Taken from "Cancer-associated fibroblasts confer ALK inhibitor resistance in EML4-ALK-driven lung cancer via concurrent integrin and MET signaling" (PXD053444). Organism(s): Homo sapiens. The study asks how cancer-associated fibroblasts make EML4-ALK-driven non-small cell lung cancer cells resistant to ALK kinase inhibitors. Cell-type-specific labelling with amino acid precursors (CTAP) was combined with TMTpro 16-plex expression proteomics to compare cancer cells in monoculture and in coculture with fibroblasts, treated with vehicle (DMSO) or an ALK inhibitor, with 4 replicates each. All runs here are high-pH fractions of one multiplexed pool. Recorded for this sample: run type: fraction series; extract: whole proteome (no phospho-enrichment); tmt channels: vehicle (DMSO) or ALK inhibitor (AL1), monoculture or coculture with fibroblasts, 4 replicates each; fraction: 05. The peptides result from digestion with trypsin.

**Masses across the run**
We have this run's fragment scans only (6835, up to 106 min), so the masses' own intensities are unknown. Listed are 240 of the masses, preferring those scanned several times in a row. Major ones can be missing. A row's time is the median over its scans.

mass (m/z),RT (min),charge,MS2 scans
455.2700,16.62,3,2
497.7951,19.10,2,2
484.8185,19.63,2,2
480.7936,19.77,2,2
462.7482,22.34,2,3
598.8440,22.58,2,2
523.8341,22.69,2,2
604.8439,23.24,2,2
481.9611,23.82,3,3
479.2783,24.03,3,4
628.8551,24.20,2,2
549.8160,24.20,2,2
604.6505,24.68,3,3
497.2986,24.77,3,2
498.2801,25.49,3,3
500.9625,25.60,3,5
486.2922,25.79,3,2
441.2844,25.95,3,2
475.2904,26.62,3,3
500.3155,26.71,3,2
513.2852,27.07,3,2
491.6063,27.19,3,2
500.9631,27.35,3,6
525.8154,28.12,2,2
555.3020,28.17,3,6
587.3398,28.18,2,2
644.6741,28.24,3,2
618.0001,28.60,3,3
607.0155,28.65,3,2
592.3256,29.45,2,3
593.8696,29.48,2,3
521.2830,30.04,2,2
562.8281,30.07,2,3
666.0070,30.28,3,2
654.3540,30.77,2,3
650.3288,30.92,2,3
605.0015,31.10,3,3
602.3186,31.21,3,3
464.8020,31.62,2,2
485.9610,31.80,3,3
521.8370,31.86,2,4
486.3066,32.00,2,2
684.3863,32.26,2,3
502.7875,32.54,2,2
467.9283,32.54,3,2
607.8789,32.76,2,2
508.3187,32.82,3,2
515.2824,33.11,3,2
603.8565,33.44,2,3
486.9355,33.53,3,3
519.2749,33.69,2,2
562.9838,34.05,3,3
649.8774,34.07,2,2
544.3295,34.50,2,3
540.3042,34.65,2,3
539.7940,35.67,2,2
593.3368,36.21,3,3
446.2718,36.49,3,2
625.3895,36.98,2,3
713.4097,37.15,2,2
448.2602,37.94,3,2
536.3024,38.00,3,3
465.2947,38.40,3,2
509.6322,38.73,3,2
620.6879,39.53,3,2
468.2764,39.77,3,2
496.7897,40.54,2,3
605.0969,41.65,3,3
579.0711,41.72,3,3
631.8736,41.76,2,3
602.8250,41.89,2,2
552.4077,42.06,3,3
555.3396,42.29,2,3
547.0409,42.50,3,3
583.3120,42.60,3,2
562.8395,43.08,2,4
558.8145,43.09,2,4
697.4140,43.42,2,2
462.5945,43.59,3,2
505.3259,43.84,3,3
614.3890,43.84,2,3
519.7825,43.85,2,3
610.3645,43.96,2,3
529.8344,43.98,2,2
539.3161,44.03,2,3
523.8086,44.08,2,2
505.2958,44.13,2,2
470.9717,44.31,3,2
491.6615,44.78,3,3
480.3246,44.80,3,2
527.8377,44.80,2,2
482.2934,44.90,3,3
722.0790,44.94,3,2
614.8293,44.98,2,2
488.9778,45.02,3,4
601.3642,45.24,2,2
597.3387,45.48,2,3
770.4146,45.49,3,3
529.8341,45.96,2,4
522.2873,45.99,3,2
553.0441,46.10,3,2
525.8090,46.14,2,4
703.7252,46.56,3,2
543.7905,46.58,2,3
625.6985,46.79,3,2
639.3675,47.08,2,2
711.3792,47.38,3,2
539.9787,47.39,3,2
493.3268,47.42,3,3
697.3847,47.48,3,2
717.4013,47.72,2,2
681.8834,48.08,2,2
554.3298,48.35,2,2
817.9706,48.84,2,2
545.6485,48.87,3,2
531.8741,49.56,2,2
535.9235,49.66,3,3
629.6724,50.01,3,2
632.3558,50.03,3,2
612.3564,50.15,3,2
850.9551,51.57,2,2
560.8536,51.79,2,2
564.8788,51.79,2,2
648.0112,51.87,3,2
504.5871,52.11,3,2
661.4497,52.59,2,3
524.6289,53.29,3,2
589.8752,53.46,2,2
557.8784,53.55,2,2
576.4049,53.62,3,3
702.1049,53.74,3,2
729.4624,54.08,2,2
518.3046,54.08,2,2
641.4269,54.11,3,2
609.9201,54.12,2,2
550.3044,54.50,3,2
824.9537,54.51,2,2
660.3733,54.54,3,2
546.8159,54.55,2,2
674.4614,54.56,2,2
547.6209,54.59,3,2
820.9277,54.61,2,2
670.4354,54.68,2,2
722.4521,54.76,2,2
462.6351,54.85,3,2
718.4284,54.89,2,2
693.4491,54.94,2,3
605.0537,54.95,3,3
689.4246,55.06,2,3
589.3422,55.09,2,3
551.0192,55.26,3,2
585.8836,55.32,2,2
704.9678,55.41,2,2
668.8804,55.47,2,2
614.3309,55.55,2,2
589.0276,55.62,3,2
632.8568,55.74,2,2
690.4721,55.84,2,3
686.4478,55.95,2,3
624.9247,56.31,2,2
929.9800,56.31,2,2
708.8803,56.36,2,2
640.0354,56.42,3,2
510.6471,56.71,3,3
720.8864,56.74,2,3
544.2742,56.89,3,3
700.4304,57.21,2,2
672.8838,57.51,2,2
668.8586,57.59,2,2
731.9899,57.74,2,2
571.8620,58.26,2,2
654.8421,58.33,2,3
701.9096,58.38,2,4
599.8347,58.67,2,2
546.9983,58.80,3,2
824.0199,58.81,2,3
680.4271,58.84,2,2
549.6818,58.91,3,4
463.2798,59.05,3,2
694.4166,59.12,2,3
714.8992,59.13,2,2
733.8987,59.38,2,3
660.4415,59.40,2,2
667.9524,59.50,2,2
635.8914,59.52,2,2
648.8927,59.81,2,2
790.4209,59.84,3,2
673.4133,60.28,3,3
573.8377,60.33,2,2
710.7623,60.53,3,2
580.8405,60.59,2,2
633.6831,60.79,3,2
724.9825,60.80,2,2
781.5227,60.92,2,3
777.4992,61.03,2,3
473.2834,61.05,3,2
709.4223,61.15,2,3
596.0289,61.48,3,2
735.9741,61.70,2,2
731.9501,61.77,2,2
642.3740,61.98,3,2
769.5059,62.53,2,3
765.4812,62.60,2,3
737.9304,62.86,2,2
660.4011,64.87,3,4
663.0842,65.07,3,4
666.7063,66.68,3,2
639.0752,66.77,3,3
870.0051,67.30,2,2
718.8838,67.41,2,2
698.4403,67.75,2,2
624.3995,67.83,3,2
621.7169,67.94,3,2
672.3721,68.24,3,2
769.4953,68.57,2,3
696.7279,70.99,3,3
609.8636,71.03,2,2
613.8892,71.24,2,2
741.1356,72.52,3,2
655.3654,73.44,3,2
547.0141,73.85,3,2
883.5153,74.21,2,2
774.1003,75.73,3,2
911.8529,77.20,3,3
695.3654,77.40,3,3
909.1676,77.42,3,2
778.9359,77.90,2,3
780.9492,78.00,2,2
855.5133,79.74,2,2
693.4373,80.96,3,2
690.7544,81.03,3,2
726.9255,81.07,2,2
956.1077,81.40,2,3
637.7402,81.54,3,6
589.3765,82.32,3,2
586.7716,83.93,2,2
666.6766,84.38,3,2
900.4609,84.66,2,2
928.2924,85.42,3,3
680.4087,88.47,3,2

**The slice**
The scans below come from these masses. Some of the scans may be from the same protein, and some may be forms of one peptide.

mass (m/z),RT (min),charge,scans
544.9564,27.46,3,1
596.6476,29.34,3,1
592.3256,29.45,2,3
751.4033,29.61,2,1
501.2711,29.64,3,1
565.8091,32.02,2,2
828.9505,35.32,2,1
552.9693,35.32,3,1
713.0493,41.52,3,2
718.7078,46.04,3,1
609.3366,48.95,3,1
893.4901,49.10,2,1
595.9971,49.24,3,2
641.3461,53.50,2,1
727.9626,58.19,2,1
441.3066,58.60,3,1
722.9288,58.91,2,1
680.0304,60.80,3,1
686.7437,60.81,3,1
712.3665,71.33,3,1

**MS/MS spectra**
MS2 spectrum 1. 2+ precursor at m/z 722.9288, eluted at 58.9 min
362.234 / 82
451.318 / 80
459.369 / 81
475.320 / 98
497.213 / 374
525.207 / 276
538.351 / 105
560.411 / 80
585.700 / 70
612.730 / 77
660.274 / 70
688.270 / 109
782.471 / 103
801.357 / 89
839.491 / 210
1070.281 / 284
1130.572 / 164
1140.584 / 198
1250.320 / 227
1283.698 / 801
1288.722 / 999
Peptide candidates:
1. [TMTpro]-GLMGPFSK[TMTpro] [high, 90%]
From: Alpha-aminoadipic semialdehyde synthase, mitochondrial (AASS, Q9UDR5)
Explained peaks:
362.234 / 82 <b1+>
451.318 / 80 <y1+>
459.369 / 81 <none>
475.320 / 98 <b2+>
497.213 / 374 <none>
525.207 / 276 <none>
538.351 / 105 <y2+>
560.411 / 80 <none>
585.700 / 70 <none>
612.730 / 77 <none>
660.274 / 70 <none>
688.270 / 109 <none>
782.471 / 103 <y4+>
801.357 / 89 <none>
839.491 / 210 <y5+>
1070.281 / 284 <none>
1130.572 / 164 <none>
1140.584 / 198 <none>
1250.320 / 227 <none>
1283.698 / 801 <none>
1288.722 / 999 <none>

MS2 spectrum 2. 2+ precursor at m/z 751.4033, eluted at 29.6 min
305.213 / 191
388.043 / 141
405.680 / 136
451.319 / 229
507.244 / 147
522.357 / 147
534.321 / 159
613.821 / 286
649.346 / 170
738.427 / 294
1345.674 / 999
Peptide candidates:
1. [TMTpro]-SAADDSEAK[TMTpro] [very high, 99%]
From: Nucleoprotein TPR (TPR, P12270)
Explained peaks:
305.213 / 191 <intact tag>
388.043 / 141 <none>
405.680 / 136 <none>
451.319 / 229 <y1+>
507.244 / 147 <none>
522.357 / 147 <y2+>
534.321 / 159 <b3+>
613.821 / 286 <none>
649.346 / 170 <b4+>
738.427 / 294 <y4+>
1345.674 / 999 <none>

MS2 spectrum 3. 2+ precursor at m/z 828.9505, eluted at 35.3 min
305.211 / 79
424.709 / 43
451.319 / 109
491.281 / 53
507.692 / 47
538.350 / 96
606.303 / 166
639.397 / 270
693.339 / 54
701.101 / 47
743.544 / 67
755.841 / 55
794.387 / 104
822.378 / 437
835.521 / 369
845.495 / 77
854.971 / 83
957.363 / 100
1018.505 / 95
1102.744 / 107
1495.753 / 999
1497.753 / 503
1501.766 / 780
Peptide candidates:
1. [TMTpro]-GEDSEPVTSK[TMTpro] [very high, 99%]
From: Protein enabled homolog (ENAH, Q8N8S7)
Explained peaks:
305.211 / 79 <none>
424.709 / 43 <none>
451.319 / 109 <y1+>
491.281 / 53 <b2+>
507.692 / 47 <none>
538.350 / 96 <y2+>
606.303 / 166 <b3+>
639.397 / 270 <y3+>
693.339 / 54 <b4+>
701.101 / 47 <none>
743.544 / 67 <none>
755.841 / 55 <none>
794.387 / 104 <a5+>
822.378 / 437 <b5+>
835.521 / 369 <y5+>
845.495 / 77 <none>
854.971 / 83 <none>
957.363 / 100 <none>
1018.505 / 95 <b7+>
1102.744 / 107 <none>
1495.753 / 999 <none>
1497.753 / 503 <none>
1501.766 / 780 <none>

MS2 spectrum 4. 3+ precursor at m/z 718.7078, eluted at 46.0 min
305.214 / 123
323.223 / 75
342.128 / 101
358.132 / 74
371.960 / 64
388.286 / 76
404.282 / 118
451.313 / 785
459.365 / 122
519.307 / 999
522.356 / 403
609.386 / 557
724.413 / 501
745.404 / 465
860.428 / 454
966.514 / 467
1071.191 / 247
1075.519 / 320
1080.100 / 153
Peptide candidates:
1. [TMTpro]-VDPEDTNLNQDSAK[TMTpro] [very high, 99%]
From: DnaJ homolog subfamily C member 21 (DNAJC21, Q5F1R6)
Explained peaks:
305.214 / 123 <intact tag>
323.223 / 75 <none>
342.128 / 101 <DPE internal>
358.132 / 74 <NQD internal>
371.960 / 64 <none>
388.286 / 76 <none>
404.282 / 118 <b1+>
451.313 / 785 <y1+>
459.365 / 122 <none>
519.307 / 999 <b2+>
522.356 / 403 <y2+>
609.386 / 557 <y3+>
724.413 / 501 <y4+>
745.404 / 465 <b4+>
860.428 / 454 <b5+>
966.514 / 467 <y6+>
1071.191 / 247 <none>
1075.519 / 320 <b7+>
1080.100 / 153 <none>

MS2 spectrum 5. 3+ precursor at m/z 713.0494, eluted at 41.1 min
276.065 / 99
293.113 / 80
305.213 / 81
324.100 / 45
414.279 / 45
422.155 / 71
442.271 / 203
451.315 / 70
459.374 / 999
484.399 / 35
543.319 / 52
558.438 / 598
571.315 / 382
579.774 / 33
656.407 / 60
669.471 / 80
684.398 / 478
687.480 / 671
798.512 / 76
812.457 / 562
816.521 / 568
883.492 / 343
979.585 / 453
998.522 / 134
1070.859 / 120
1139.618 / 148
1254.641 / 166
Peptide candidates: unassigned

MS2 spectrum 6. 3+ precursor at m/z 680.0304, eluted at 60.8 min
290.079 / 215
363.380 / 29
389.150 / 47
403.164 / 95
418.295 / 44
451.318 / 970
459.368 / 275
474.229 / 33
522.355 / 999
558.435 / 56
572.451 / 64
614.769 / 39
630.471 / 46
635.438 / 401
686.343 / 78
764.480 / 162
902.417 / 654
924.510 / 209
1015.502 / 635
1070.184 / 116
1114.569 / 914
Peptide candidates:
1. TDTRAEIDLVC[Carbamidomethyl]ELAK[TMTpro] [very high, 99%]
From: Monofunctional C1-tetrahydrofolate synthase, mitochondrial (MTHFD1L, Q6UB35)
Explained peaks:
290.079 / 215 <C[Carbamidomethyl]E internal>
363.380 / 29 <none>
389.150 / 47 <VC[Carbamidomethyl]E internal>
403.164 / 95 <C[Carbamidomethyl]EL internal>
418.295 / 44 <none>
451.318 / 970 <y1+>
459.368 / 275 <none>
474.229 / 33 <b4+>
522.355 / 999 <y2+>
558.435 / 56 <none>
572.451 / 64 <none>
614.769 / 39 <none>
630.471 / 46 <none>
635.438 / 401 <y3+>
686.343 / 78 <none>
764.480 / 162 <y4+>
902.417 / 654 <b8+>
924.510 / 209 <y5+>
1015.502 / 635 <b9+>
1070.184 / 116 <none>
1114.569 / 914 <b10+>

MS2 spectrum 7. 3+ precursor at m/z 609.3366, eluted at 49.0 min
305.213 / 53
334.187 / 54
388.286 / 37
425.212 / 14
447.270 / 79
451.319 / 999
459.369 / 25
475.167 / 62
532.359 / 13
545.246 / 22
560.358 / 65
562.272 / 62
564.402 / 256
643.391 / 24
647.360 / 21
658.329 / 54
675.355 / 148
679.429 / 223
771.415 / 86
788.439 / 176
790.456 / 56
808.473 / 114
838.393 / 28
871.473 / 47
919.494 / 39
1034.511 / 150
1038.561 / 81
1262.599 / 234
Peptide candidates:
1. NNPVHLITEEDLK[TMTpro] [very high, 99%]
From: E3 UFM1-protein ligase 1 (UFL1, O94874)
Explained peaks:
305.213 / 53 <intact tag>
334.187 / 54 <PVH internal>
388.286 / 37 <none>
425.212 / 14 <b4+>
447.270 / 79 <PVHL internal>
451.319 / 999 <y1+>
459.369 / 25 <none>
475.167 / 62 <TEED internal>
532.359 / 13 <none>
545.246 / 22 <b5-NH3+>
560.358 / 65 <PVHLI internal>
562.272 / 62 <b5+>
564.402 / 256 <y2+>
643.391 / 24 <none>
647.360 / 21 <a6+>
658.329 / 54 <b6-NH3+>
675.355 / 148 <b6+>
679.429 / 223 <y3+>
771.415 / 86 <b7-NH3+>
788.439 / 176 <b7+>
790.456 / 56 <y4-H2O+>
808.473 / 114 <y4+>
838.393 / 28 <none>
871.473 / 47 <b8-H2O+>
919.494 / 39 <none>
1034.511 / 150 <none>
1038.561 / 81 <y6+>
1262.599 / 234 <b11+>

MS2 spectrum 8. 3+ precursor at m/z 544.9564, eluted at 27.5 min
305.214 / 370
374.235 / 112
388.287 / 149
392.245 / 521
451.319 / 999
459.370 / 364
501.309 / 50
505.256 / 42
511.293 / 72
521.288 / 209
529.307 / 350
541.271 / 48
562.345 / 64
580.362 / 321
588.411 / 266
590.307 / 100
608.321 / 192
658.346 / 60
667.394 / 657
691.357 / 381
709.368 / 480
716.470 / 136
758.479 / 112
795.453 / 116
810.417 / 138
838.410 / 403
Peptide candidates:
1. [TMTpro]-SESTEQSEK[TMTpro] [very high, 99%]
From: Atlastin-1 (ATL1, Q8WXF7)
Explained peaks:
305.214 / 370 <intact tag>
374.235 / 112 <none>
388.287 / 149 <none>
392.245 / 521 <b1+>
451.319 / 999 <y1+>
459.370 / 364 <none>
501.309 / 50 <none>
505.256 / 42 <none>
511.293 / 72 <none>
521.288 / 209 <b2+>
529.307 / 350 <none>
541.271 / 48 <none>
562.345 / 64 <y2-H2O+>
580.362 / 321 <y2+>
588.411 / 266 <none>
590.307 / 100 <b3-H2O+>
608.321 / 192 <b3+>
658.346 / 60 <none>
667.394 / 657 <y3+>
691.357 / 381 <b4-H2O+>
709.368 / 480 <b4+>
716.470 / 136 <none>
758.479 / 112 <none>
795.453 / 116 <y4+>
810.417 / 138 <a5+>
838.410 / 403 <b5+>

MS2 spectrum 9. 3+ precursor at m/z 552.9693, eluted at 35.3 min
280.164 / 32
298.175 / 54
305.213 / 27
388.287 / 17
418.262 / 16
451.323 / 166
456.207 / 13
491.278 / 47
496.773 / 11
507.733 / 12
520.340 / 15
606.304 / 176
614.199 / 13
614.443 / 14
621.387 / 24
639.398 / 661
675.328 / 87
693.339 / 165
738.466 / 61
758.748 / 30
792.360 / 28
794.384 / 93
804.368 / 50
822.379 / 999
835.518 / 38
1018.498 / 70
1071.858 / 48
Same neutral mass as scan 3, in a different charge state and at about the same time. Shared peaks include scan 3's b2+, b3+, b4+, b5+, b7+, y1+, y3+ and y5+.
Peptide candidates:
1. [TMTpro]-GEDSEPVTSK[TMTpro] [very high, 99%]
From: Protein enabled homolog (ENAH, Q8N8S7)
Explained peaks:
280.164 / 32 <PVT-H2O internal>
298.175 / 54 <PVT internal>
305.213 / 27 <intact tag>
388.287 / 17 <none>
418.262 / 16 <y5++>
451.323 / 166 <y1+>
456.207 / 13 <none>
491.278 / 47 <b2+>
496.773 / 11 <none>
507.733 / 12 <none>
520.340 / 15 <y2-H2O+>
606.304 / 176 <b3+>
614.199 / 13 <none>
614.443 / 14 <none>
621.387 / 24 <y3-H2O+>
639.398 / 661 <y3+>
675.328 / 87 <b4-H2O+>
693.339 / 165 <b4+>
738.466 / 61 <y4+>
758.748 / 30 <none>
792.360 / 28 <none>
794.384 / 93 <a5+>
804.368 / 50 <b5-H2O+>
822.379 / 999 <b5+>
835.518 / 38 <y5+>
1018.498 / 70 <b7+>
1071.858 / 48 <none>

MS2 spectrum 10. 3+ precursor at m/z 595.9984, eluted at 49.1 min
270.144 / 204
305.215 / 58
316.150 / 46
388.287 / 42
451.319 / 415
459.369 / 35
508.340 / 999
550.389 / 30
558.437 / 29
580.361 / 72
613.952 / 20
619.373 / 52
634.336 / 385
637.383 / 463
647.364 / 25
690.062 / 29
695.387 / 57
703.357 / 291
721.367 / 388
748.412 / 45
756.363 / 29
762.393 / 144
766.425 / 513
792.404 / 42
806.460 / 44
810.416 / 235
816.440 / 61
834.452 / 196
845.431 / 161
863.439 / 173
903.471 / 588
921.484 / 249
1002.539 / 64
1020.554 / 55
Peptide candidates:
1. [TMTpro]-DDVSISVEEGK[TMTpro] [very high, 99%]
From: Bifunctional glutamate/proline--tRNA ligase (EPRS1, P07814)
Explained peaks:
270.144 / 204 <none>
305.215 / 58 <intact tag>
316.150 / 46 <SVE internal>
388.287 / 42 <none>
451.319 / 415 <y1+>
459.369 / 35 <none>
508.340 / 999 <y2+>
550.389 / 30 <none>
558.437 / 29 <none>
580.361 / 72 <none>
613.952 / 20 <none>
619.373 / 52 <y3-H2O+>
634.336 / 385 <b3+>
637.383 / 463 <y3+>
647.364 / 25 <none>
690.062 / 29 <none>
695.387 / 57 <none>
703.357 / 291 <b4-H2O+>
721.367 / 388 <b4+>
748.412 / 45 <y4-H2O+>
756.363 / 29 <none>
762.393 / 144 <none>
766.425 / 513 <y4+>
792.404 / 42 <none>
806.460 / 44 <a5+>
810.416 / 235 <none>
816.440 / 61 <b5-H2O+>
834.452 / 196 <b5+>
845.431 / 161 <none>
863.439 / 173 <none>
903.471 / 588 <b6-H2O+>
921.484 / 249 <b6+>
1002.539 / 64 <b7-H2O+>
1020.554 / 55 <b7+>

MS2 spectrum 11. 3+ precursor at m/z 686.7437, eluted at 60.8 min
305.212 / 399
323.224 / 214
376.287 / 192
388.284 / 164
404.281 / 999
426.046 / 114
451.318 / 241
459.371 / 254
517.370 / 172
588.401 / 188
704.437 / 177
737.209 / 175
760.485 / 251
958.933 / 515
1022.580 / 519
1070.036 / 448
Peptide candidates:
1. [TMTpro]-VLATAFDTTLGGRK[TMTpro] [high, 90%]
From: Heat shock 70 kDa protein 4 (HSPA4, P34932)
Explained peaks:
305.212 / 399 <intact tag>
323.224 / 214 <none>
376.287 / 192 <a1+>
388.284 / 164 <none>
404.281 / 999 <b1+>
426.046 / 114 <none>
451.318 / 241 <y1+>
459.371 / 254 <none>
517.370 / 172 <b2+>
588.401 / 188 <b3+>
704.437 / 177 <y4-NH3+>
737.209 / 175 <none>
760.485 / 251 <b5+>
958.933 / 515 <none>
1022.580 / 519 <b7+>
1070.036 / 448 <none>

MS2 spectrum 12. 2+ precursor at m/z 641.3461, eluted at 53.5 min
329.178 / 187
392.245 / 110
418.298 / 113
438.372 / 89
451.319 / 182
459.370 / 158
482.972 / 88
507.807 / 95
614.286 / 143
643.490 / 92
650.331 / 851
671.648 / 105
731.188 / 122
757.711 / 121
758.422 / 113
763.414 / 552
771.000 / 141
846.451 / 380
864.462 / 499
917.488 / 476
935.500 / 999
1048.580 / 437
Peptide candidates:
1. [TMTpro]-SEEITALTN [very high, 99%]
From: AMP deaminase 3 (AMPD3, Q01432)
Explained peaks:
329.178 / 187 <y3-H2O+>
392.245 / 110 <b1+>
418.298 / 113 <none>
438.372 / 89 <none>
451.319 / 182 <none>
459.370 / 158 <none>
482.972 / 88 <none>
507.807 / 95 <none>
614.286 / 143 <none>
643.490 / 92 <none>
650.331 / 851 <b3+>
671.648 / 105 <none>
731.188 / 122 <none>
757.711 / 121 <none>
758.422 / 113 <none>
763.414 / 552 <b4+>
771.000 / 141 <none>
846.451 / 380 <b5-H2O+>
864.462 / 499 <b5+>
917.488 / 476 <b6-H2O+>
935.500 / 999 <b6+>
1048.580 / 437 <b7+>

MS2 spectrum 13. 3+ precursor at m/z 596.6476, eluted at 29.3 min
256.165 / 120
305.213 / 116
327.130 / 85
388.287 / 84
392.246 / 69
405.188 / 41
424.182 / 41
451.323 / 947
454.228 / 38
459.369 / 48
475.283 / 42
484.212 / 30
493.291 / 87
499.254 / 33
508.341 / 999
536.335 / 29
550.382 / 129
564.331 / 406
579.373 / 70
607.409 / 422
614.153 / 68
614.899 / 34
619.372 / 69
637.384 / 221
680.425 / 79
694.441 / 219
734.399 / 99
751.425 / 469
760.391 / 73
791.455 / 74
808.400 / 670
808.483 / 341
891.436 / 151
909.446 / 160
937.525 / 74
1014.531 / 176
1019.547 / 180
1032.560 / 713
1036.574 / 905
Peptide candidates:
1. [TMTpro]-STAEDTQNEGK[TMTpro] [very high, 99%]
From: Translation initiation factor IF-3, mitochondrial (MTIF3, Q9H2K0)
Explained peaks:
256.165 / 120 <none>
305.213 / 116 <intact tag>
327.130 / 85 <none>
388.287 / 84 <none>
392.246 / 69 <b1+>
405.188 / 41 <none>
424.182 / 41 <none>
451.323 / 947 <y1+>
454.228 / 38 <none>
459.369 / 48 <none>
475.283 / 42 <b2-H2O+>
484.212 / 30 <none>
493.291 / 87 <b2+>
499.254 / 33 <none>
508.341 / 999 <y2+>
536.335 / 29 <a3+>
550.382 / 129 <none>
564.331 / 406 <b3+>
579.373 / 70 <none>
607.409 / 422 <none>
614.153 / 68 <none>
614.899 / 34 <none>
619.372 / 69 <y3-H2O+>
637.384 / 221 <y3+>
680.425 / 79 <none>
694.441 / 219 <none>
734.399 / 99 <y4-NH3+>
751.425 / 469 <y4+>
760.391 / 73 <none>
791.455 / 74 <none>
808.400 / 670 <b5+>
808.483 / 341 <none>
891.436 / 151 <b6-H2O+>
909.446 / 160 <b6+>
937.525 / 74 <none>
1014.531 / 176 <none>
1019.547 / 180 <none>
1032.560 / 713 <none>
1036.574 / 905 <none>

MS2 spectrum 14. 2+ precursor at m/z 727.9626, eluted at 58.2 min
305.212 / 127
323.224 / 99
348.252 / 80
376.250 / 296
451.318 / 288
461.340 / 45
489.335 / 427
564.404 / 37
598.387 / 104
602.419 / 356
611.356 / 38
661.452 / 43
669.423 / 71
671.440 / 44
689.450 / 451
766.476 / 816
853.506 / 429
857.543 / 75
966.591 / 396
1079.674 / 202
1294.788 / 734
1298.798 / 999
Peptide candidates:
1. [TMTpro]-AILSPAFK[TMTpro] [very high, 99%]
From: Heat shock 70 kDa protein 4 (HSPA4, P34932) (or a close relative)
Explained peaks:
305.212 / 127 <intact tag>
323.224 / 99 <none>
348.252 / 80 <a1+>
376.250 / 296 <b1+>
451.318 / 288 <y1+>
461.340 / 45 <a2+>
489.335 / 427 <b2+>
564.404 / 37 <none>
598.387 / 104 <y2+>
602.419 / 356 <b3+>
611.356 / 38 <none>
661.452 / 43 <a4+>
669.423 / 71 <y3+>
671.440 / 44 <b4-H2O+>
689.450 / 451 <b4+>
766.476 / 816 <y4+>
853.506 / 429 <y5+>
857.543 / 75 <b6+>
966.591 / 396 <y6+>
1079.674 / 202 <y7+>
1294.788 / 734 <none>
1298.798 / 999 <none>

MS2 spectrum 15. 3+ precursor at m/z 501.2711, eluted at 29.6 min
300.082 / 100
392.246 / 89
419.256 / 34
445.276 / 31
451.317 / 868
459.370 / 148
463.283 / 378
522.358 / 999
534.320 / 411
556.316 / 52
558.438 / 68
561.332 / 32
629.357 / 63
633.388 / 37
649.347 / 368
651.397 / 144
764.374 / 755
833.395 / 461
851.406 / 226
The same neutral mass as scan 2, at another charge and at about the same time. The peaks in common include that scan's b3+, b4+, y1+ and y2+.
Peptide candidates:
1. [TMTpro]-SAADDSEAK[TMTpro] [very high, 99%]
From: Nucleoprotein TPR (TPR, P12270)
Explained peaks:
300.082 / 100 <none>
392.246 / 89 <b1+>
419.256 / 34 <none>
445.276 / 31 <b2-H2O+>
451.317 / 868 <y1+>
459.370 / 148 <none>
463.283 / 378 <b2+>
522.358 / 999 <y2+>
534.320 / 411 <b3+>
556.316 / 52 <none>
558.438 / 68 <none>
561.332 / 32 <none>
629.357 / 63 <none>
633.388 / 37 <y3-H2O+>
649.347 / 368 <b4+>
651.397 / 144 <y3+>
764.374 / 755 <b5+>
833.395 / 461 <b6-H2O+>
851.406 / 226 <b6+>

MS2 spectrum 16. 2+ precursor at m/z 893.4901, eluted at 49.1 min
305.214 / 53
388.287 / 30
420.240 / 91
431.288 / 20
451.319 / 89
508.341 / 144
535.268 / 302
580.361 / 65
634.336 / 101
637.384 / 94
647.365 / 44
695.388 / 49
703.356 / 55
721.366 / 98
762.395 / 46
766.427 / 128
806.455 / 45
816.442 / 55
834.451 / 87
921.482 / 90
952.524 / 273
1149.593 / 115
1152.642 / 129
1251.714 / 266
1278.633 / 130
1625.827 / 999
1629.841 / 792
Same neutral mass as scan 10, at another charge and at about the same time. The peaks in common include scan 10's b3+, b4+, b5+, b6+, y1+, y2+, y3+ and y4+.
Peptide candidates:
1. [TMTpro]-DDVSISVEEGK[TMTpro] [very high, 99%]
From: Bifunctional glutamate/proline--tRNA ligase (EPRS1, P07814)
Explained peaks:
305.214 / 53 <intact tag>
388.287 / 30 <none>
420.240 / 91 <b1+>
431.288 / 20 <none>
451.319 / 89 <y1+>
508.341 / 144 <y2+>
535.268 / 302 <b2+>
580.361 / 65 <none>
634.336 / 101 <b3+>
637.384 / 94 <y3+>
647.365 / 44 <none>
695.388 / 49 <none>
703.356 / 55 <b4-H2O+>
721.366 / 98 <b4+>
762.395 / 46 <none>
766.427 / 128 <y4+>
806.455 / 45 <a5+>
816.442 / 55 <b5-H2O+>
834.451 / 87 <b5+>
921.482 / 90 <b6+>
952.524 / 273 <y6+>
1149.593 / 115 <b8+>
1152.642 / 129 <y8+>
1251.714 / 266 <y9+>
1278.633 / 130 <b9+>
1625.827 / 999 <none>
1629.841 / 792 <none>

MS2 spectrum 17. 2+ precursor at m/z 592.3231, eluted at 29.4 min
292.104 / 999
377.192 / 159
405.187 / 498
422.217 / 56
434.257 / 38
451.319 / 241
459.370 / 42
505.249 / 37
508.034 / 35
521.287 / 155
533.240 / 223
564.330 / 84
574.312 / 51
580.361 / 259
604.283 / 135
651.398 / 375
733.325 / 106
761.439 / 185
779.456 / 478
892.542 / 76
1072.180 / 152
Peptide candidates:
1. SGM[Oxidation]LQAEK[TMTpro] [high, 90%]
From: Nucleoprotein TPR (TPR, P12270)
Explained peaks:
292.104 / 999 <none>
377.192 / 159 <none>
405.187 / 498 <b4+>
422.217 / 56 <none>
434.257 / 38 <none>
451.319 / 241 <y1+>
459.370 / 42 <none>
505.249 / 37 <none>
508.034 / 35 <none>
521.287 / 155 <none>
533.240 / 223 <b5+>
564.330 / 84 <none>
574.312 / 51 <none>
580.361 / 259 <y2+>
604.283 / 135 <b6+>
651.398 / 375 <y3+>
733.325 / 106 <b7+>
761.439 / 185 <y4-H2O+>
779.456 / 478 <y4+>
892.542 / 76 <y5+>
1072.180 / 152 <none>

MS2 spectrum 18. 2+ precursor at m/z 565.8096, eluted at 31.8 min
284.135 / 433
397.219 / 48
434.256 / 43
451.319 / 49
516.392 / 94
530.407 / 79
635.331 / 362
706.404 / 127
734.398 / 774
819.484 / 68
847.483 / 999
Peptide candidates:
1. [TMTpro]-ESNVLHQ [high, 95%]
From: Translation initiation factor IF-3, mitochondrial (MTIF3, Q9H2K0)
Explained peaks:
284.135 / 433 <y2+>
397.219 / 48 <y3+>
434.256 / 43 <b1+>
451.319 / 49 <none>
516.392 / 94 <none>
530.407 / 79 <none>
635.331 / 362 <b3+>
706.404 / 127 <a4+>
734.398 / 774 <b4+>
819.484 / 68 <a5+>
847.483 / 999 <b5+>

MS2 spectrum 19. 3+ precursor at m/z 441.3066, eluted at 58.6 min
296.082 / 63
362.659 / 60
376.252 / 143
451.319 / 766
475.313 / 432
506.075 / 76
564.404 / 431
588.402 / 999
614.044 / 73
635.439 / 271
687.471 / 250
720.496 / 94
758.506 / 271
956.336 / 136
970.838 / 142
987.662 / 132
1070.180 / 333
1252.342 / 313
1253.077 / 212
Peptide candidates:
1. [TMTpro]-AVLVALK[TMTpro] [very high, 99%]
From: Proteasome subunit alpha type-1 (PSMA1, P25786) (or a close relative)
Explained peaks:
296.082 / 63 <none>
362.659 / 60 <none>
376.252 / 143 <b1+>
451.319 / 766 <y1+>
475.313 / 432 <b2+>
506.075 / 76 <none>
564.404 / 431 <y2+>
588.402 / 999 <b3+>
614.044 / 73 <none>
635.439 / 271 <y3+>
687.471 / 250 <b4+>
720.496 / 94 <none>
758.506 / 271 <b5+>
956.336 / 136 <none>
970.838 / 142 <none>
987.662 / 132 <none>
1070.180 / 333 <none>
1252.342 / 313 <none>
1253.077 / 212 <none>

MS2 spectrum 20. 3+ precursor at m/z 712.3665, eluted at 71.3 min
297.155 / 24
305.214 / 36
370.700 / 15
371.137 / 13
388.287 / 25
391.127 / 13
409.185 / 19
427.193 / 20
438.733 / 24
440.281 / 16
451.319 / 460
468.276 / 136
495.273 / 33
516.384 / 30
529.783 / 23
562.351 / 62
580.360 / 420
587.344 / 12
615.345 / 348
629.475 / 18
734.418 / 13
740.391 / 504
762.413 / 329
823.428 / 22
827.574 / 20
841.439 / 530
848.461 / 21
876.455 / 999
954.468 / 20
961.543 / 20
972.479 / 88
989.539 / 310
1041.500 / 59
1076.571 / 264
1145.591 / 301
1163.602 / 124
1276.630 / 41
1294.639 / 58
Peptide candidates:
1. [TMTpro]-YFFNLSSMTC[Carbamidomethyl]EK[TMTpro] [very high, 99%]
From: Tissue factor pathway inhibitor 2 (TFPI2, P48307)
Explained peaks:
297.155 / 24 <none>
305.214 / 36 <intact tag>
370.700 / 15 <y3++>
371.137 / 13 <none>
388.287 / 25 <none>
391.127 / 13 <TC[Carbamidomethyl]E internal>
409.185 / 19 <FFN internal>
427.193 / 20 <none>
438.733 / 24 <none>
440.281 / 16 <a1+>
451.319 / 460 <y1+>
468.276 / 136 <b1+>
495.273 / 33 <none>
516.384 / 30 <none>
529.783 / 23 <none>
562.351 / 62 <y2-H2O+>
580.360 / 420 <y2+>
587.344 / 12 <a2+>
615.345 / 348 <b2+>
629.475 / 18 <none>
734.418 / 13 <a3+>
740.391 / 504 <y3+>
762.413 / 329 <b3+>
823.428 / 22 <y4-H2O+>
827.574 / 20 <none>
841.439 / 530 <y4+>
848.461 / 21 <a4+>
876.455 / 999 <b4+>
954.468 / 20 <y5-H2O+>
961.543 / 20 <a5+>
972.479 / 88 <y5+>
989.539 / 310 <b5+>
1041.500 / 59 <y6-H2O+>
1076.571 / 264 <b6+>
1145.591 / 301 <b7-H2O+>
1163.602 / 124 <b7+>
1276.630 / 41 <b8-H2O+>
1294.639 / 58 <b8+>

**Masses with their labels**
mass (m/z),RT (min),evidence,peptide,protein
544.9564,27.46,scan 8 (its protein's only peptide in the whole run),[TMTpro]-SESTEQSEK[TMTpro],ATL1 (rests on one peptide)
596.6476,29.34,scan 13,[TMTpro]-STAEDTQNEGK[TMTpro],MTIF3
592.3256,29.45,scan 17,SGM[Oxidation]LQAEK[TMTpro],TPR
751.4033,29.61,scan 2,[TMTpro]-SAADDSEAK[TMTpro],TPR
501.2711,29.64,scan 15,[TMTpro]-SAADDSEAK[TMTpro],TPR
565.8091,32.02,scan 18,[TMTpro]-ESNVLHQ,MTIF3
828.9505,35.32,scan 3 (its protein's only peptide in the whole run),[TMTpro]-GEDSEPVTSK[TMTpro],ENAH (rests on one peptide)
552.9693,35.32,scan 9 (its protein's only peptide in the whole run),[TMTpro]-GEDSEPVTSK[TMTpro],ENAH (rests on one peptide)
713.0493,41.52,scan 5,not assigned,-
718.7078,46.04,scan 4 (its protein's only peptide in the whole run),[TMTpro]-VDPEDTNLNQDSAK[TMTpro],DNAJC21 (rests on one peptide)
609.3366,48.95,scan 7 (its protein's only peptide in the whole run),NNPVHLITEEDLK[TMTpro],UFL1 (rests on one peptide)
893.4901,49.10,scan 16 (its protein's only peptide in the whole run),[TMTpro]-DDVSISVEEGK[TMTpro],EPRS1 (rests on one peptide)
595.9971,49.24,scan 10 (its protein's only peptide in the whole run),[TMTpro]-DDVSISVEEGK[TMTpro],EPRS1 (rests on one peptide)
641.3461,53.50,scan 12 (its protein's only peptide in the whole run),[TMTpro]-SEEITALTN,AMPD3 (rests on one peptide)
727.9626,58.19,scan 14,[TMTpro]-AILSPAFK[TMTpro],HSPA4 (or a close relative)
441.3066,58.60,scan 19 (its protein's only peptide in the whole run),[TMTpro]-AVLVALK[TMTpro],PSMA1 (or a close relative) (rests on one peptide)
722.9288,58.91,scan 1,[TMTpro]-GLMGPFSK[TMTpro],AASS
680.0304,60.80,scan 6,TDTRAEIDLVC[Carbamidomethyl]ELAK[TMTpro],MTHFD1L
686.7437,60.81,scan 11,[TMTpro]-VLATAFDTTLGGRK[TMTpro],HSPA4
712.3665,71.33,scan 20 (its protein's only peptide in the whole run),[TMTpro]-YFFNLSSMTC[Carbamidomethyl]EK[TMTpro],TFPI2 (rests on one peptide)

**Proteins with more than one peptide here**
- Scans 2, 15 and 17: 2 peptides of Nucleoprotein TPR (TPR, P12270). These scans cover residues 291-299 and 1318-1325 of its 2363 residues.
- Scans 11 and 14: 2 peptides of Heat shock 70 kDa protein 4 (HSPA4, P34932). These scans cover residues 222-235 and 381-388 of its 840 residues. 1 of the peptides could also come from a close relative.
- Scans 13 and 18: 2 peptides of Translation initiation factor IF-3, mitochondrial (MTIF3, Q9H2K0). These scans cover residues 56-66 and 272-278 of its 278 residues.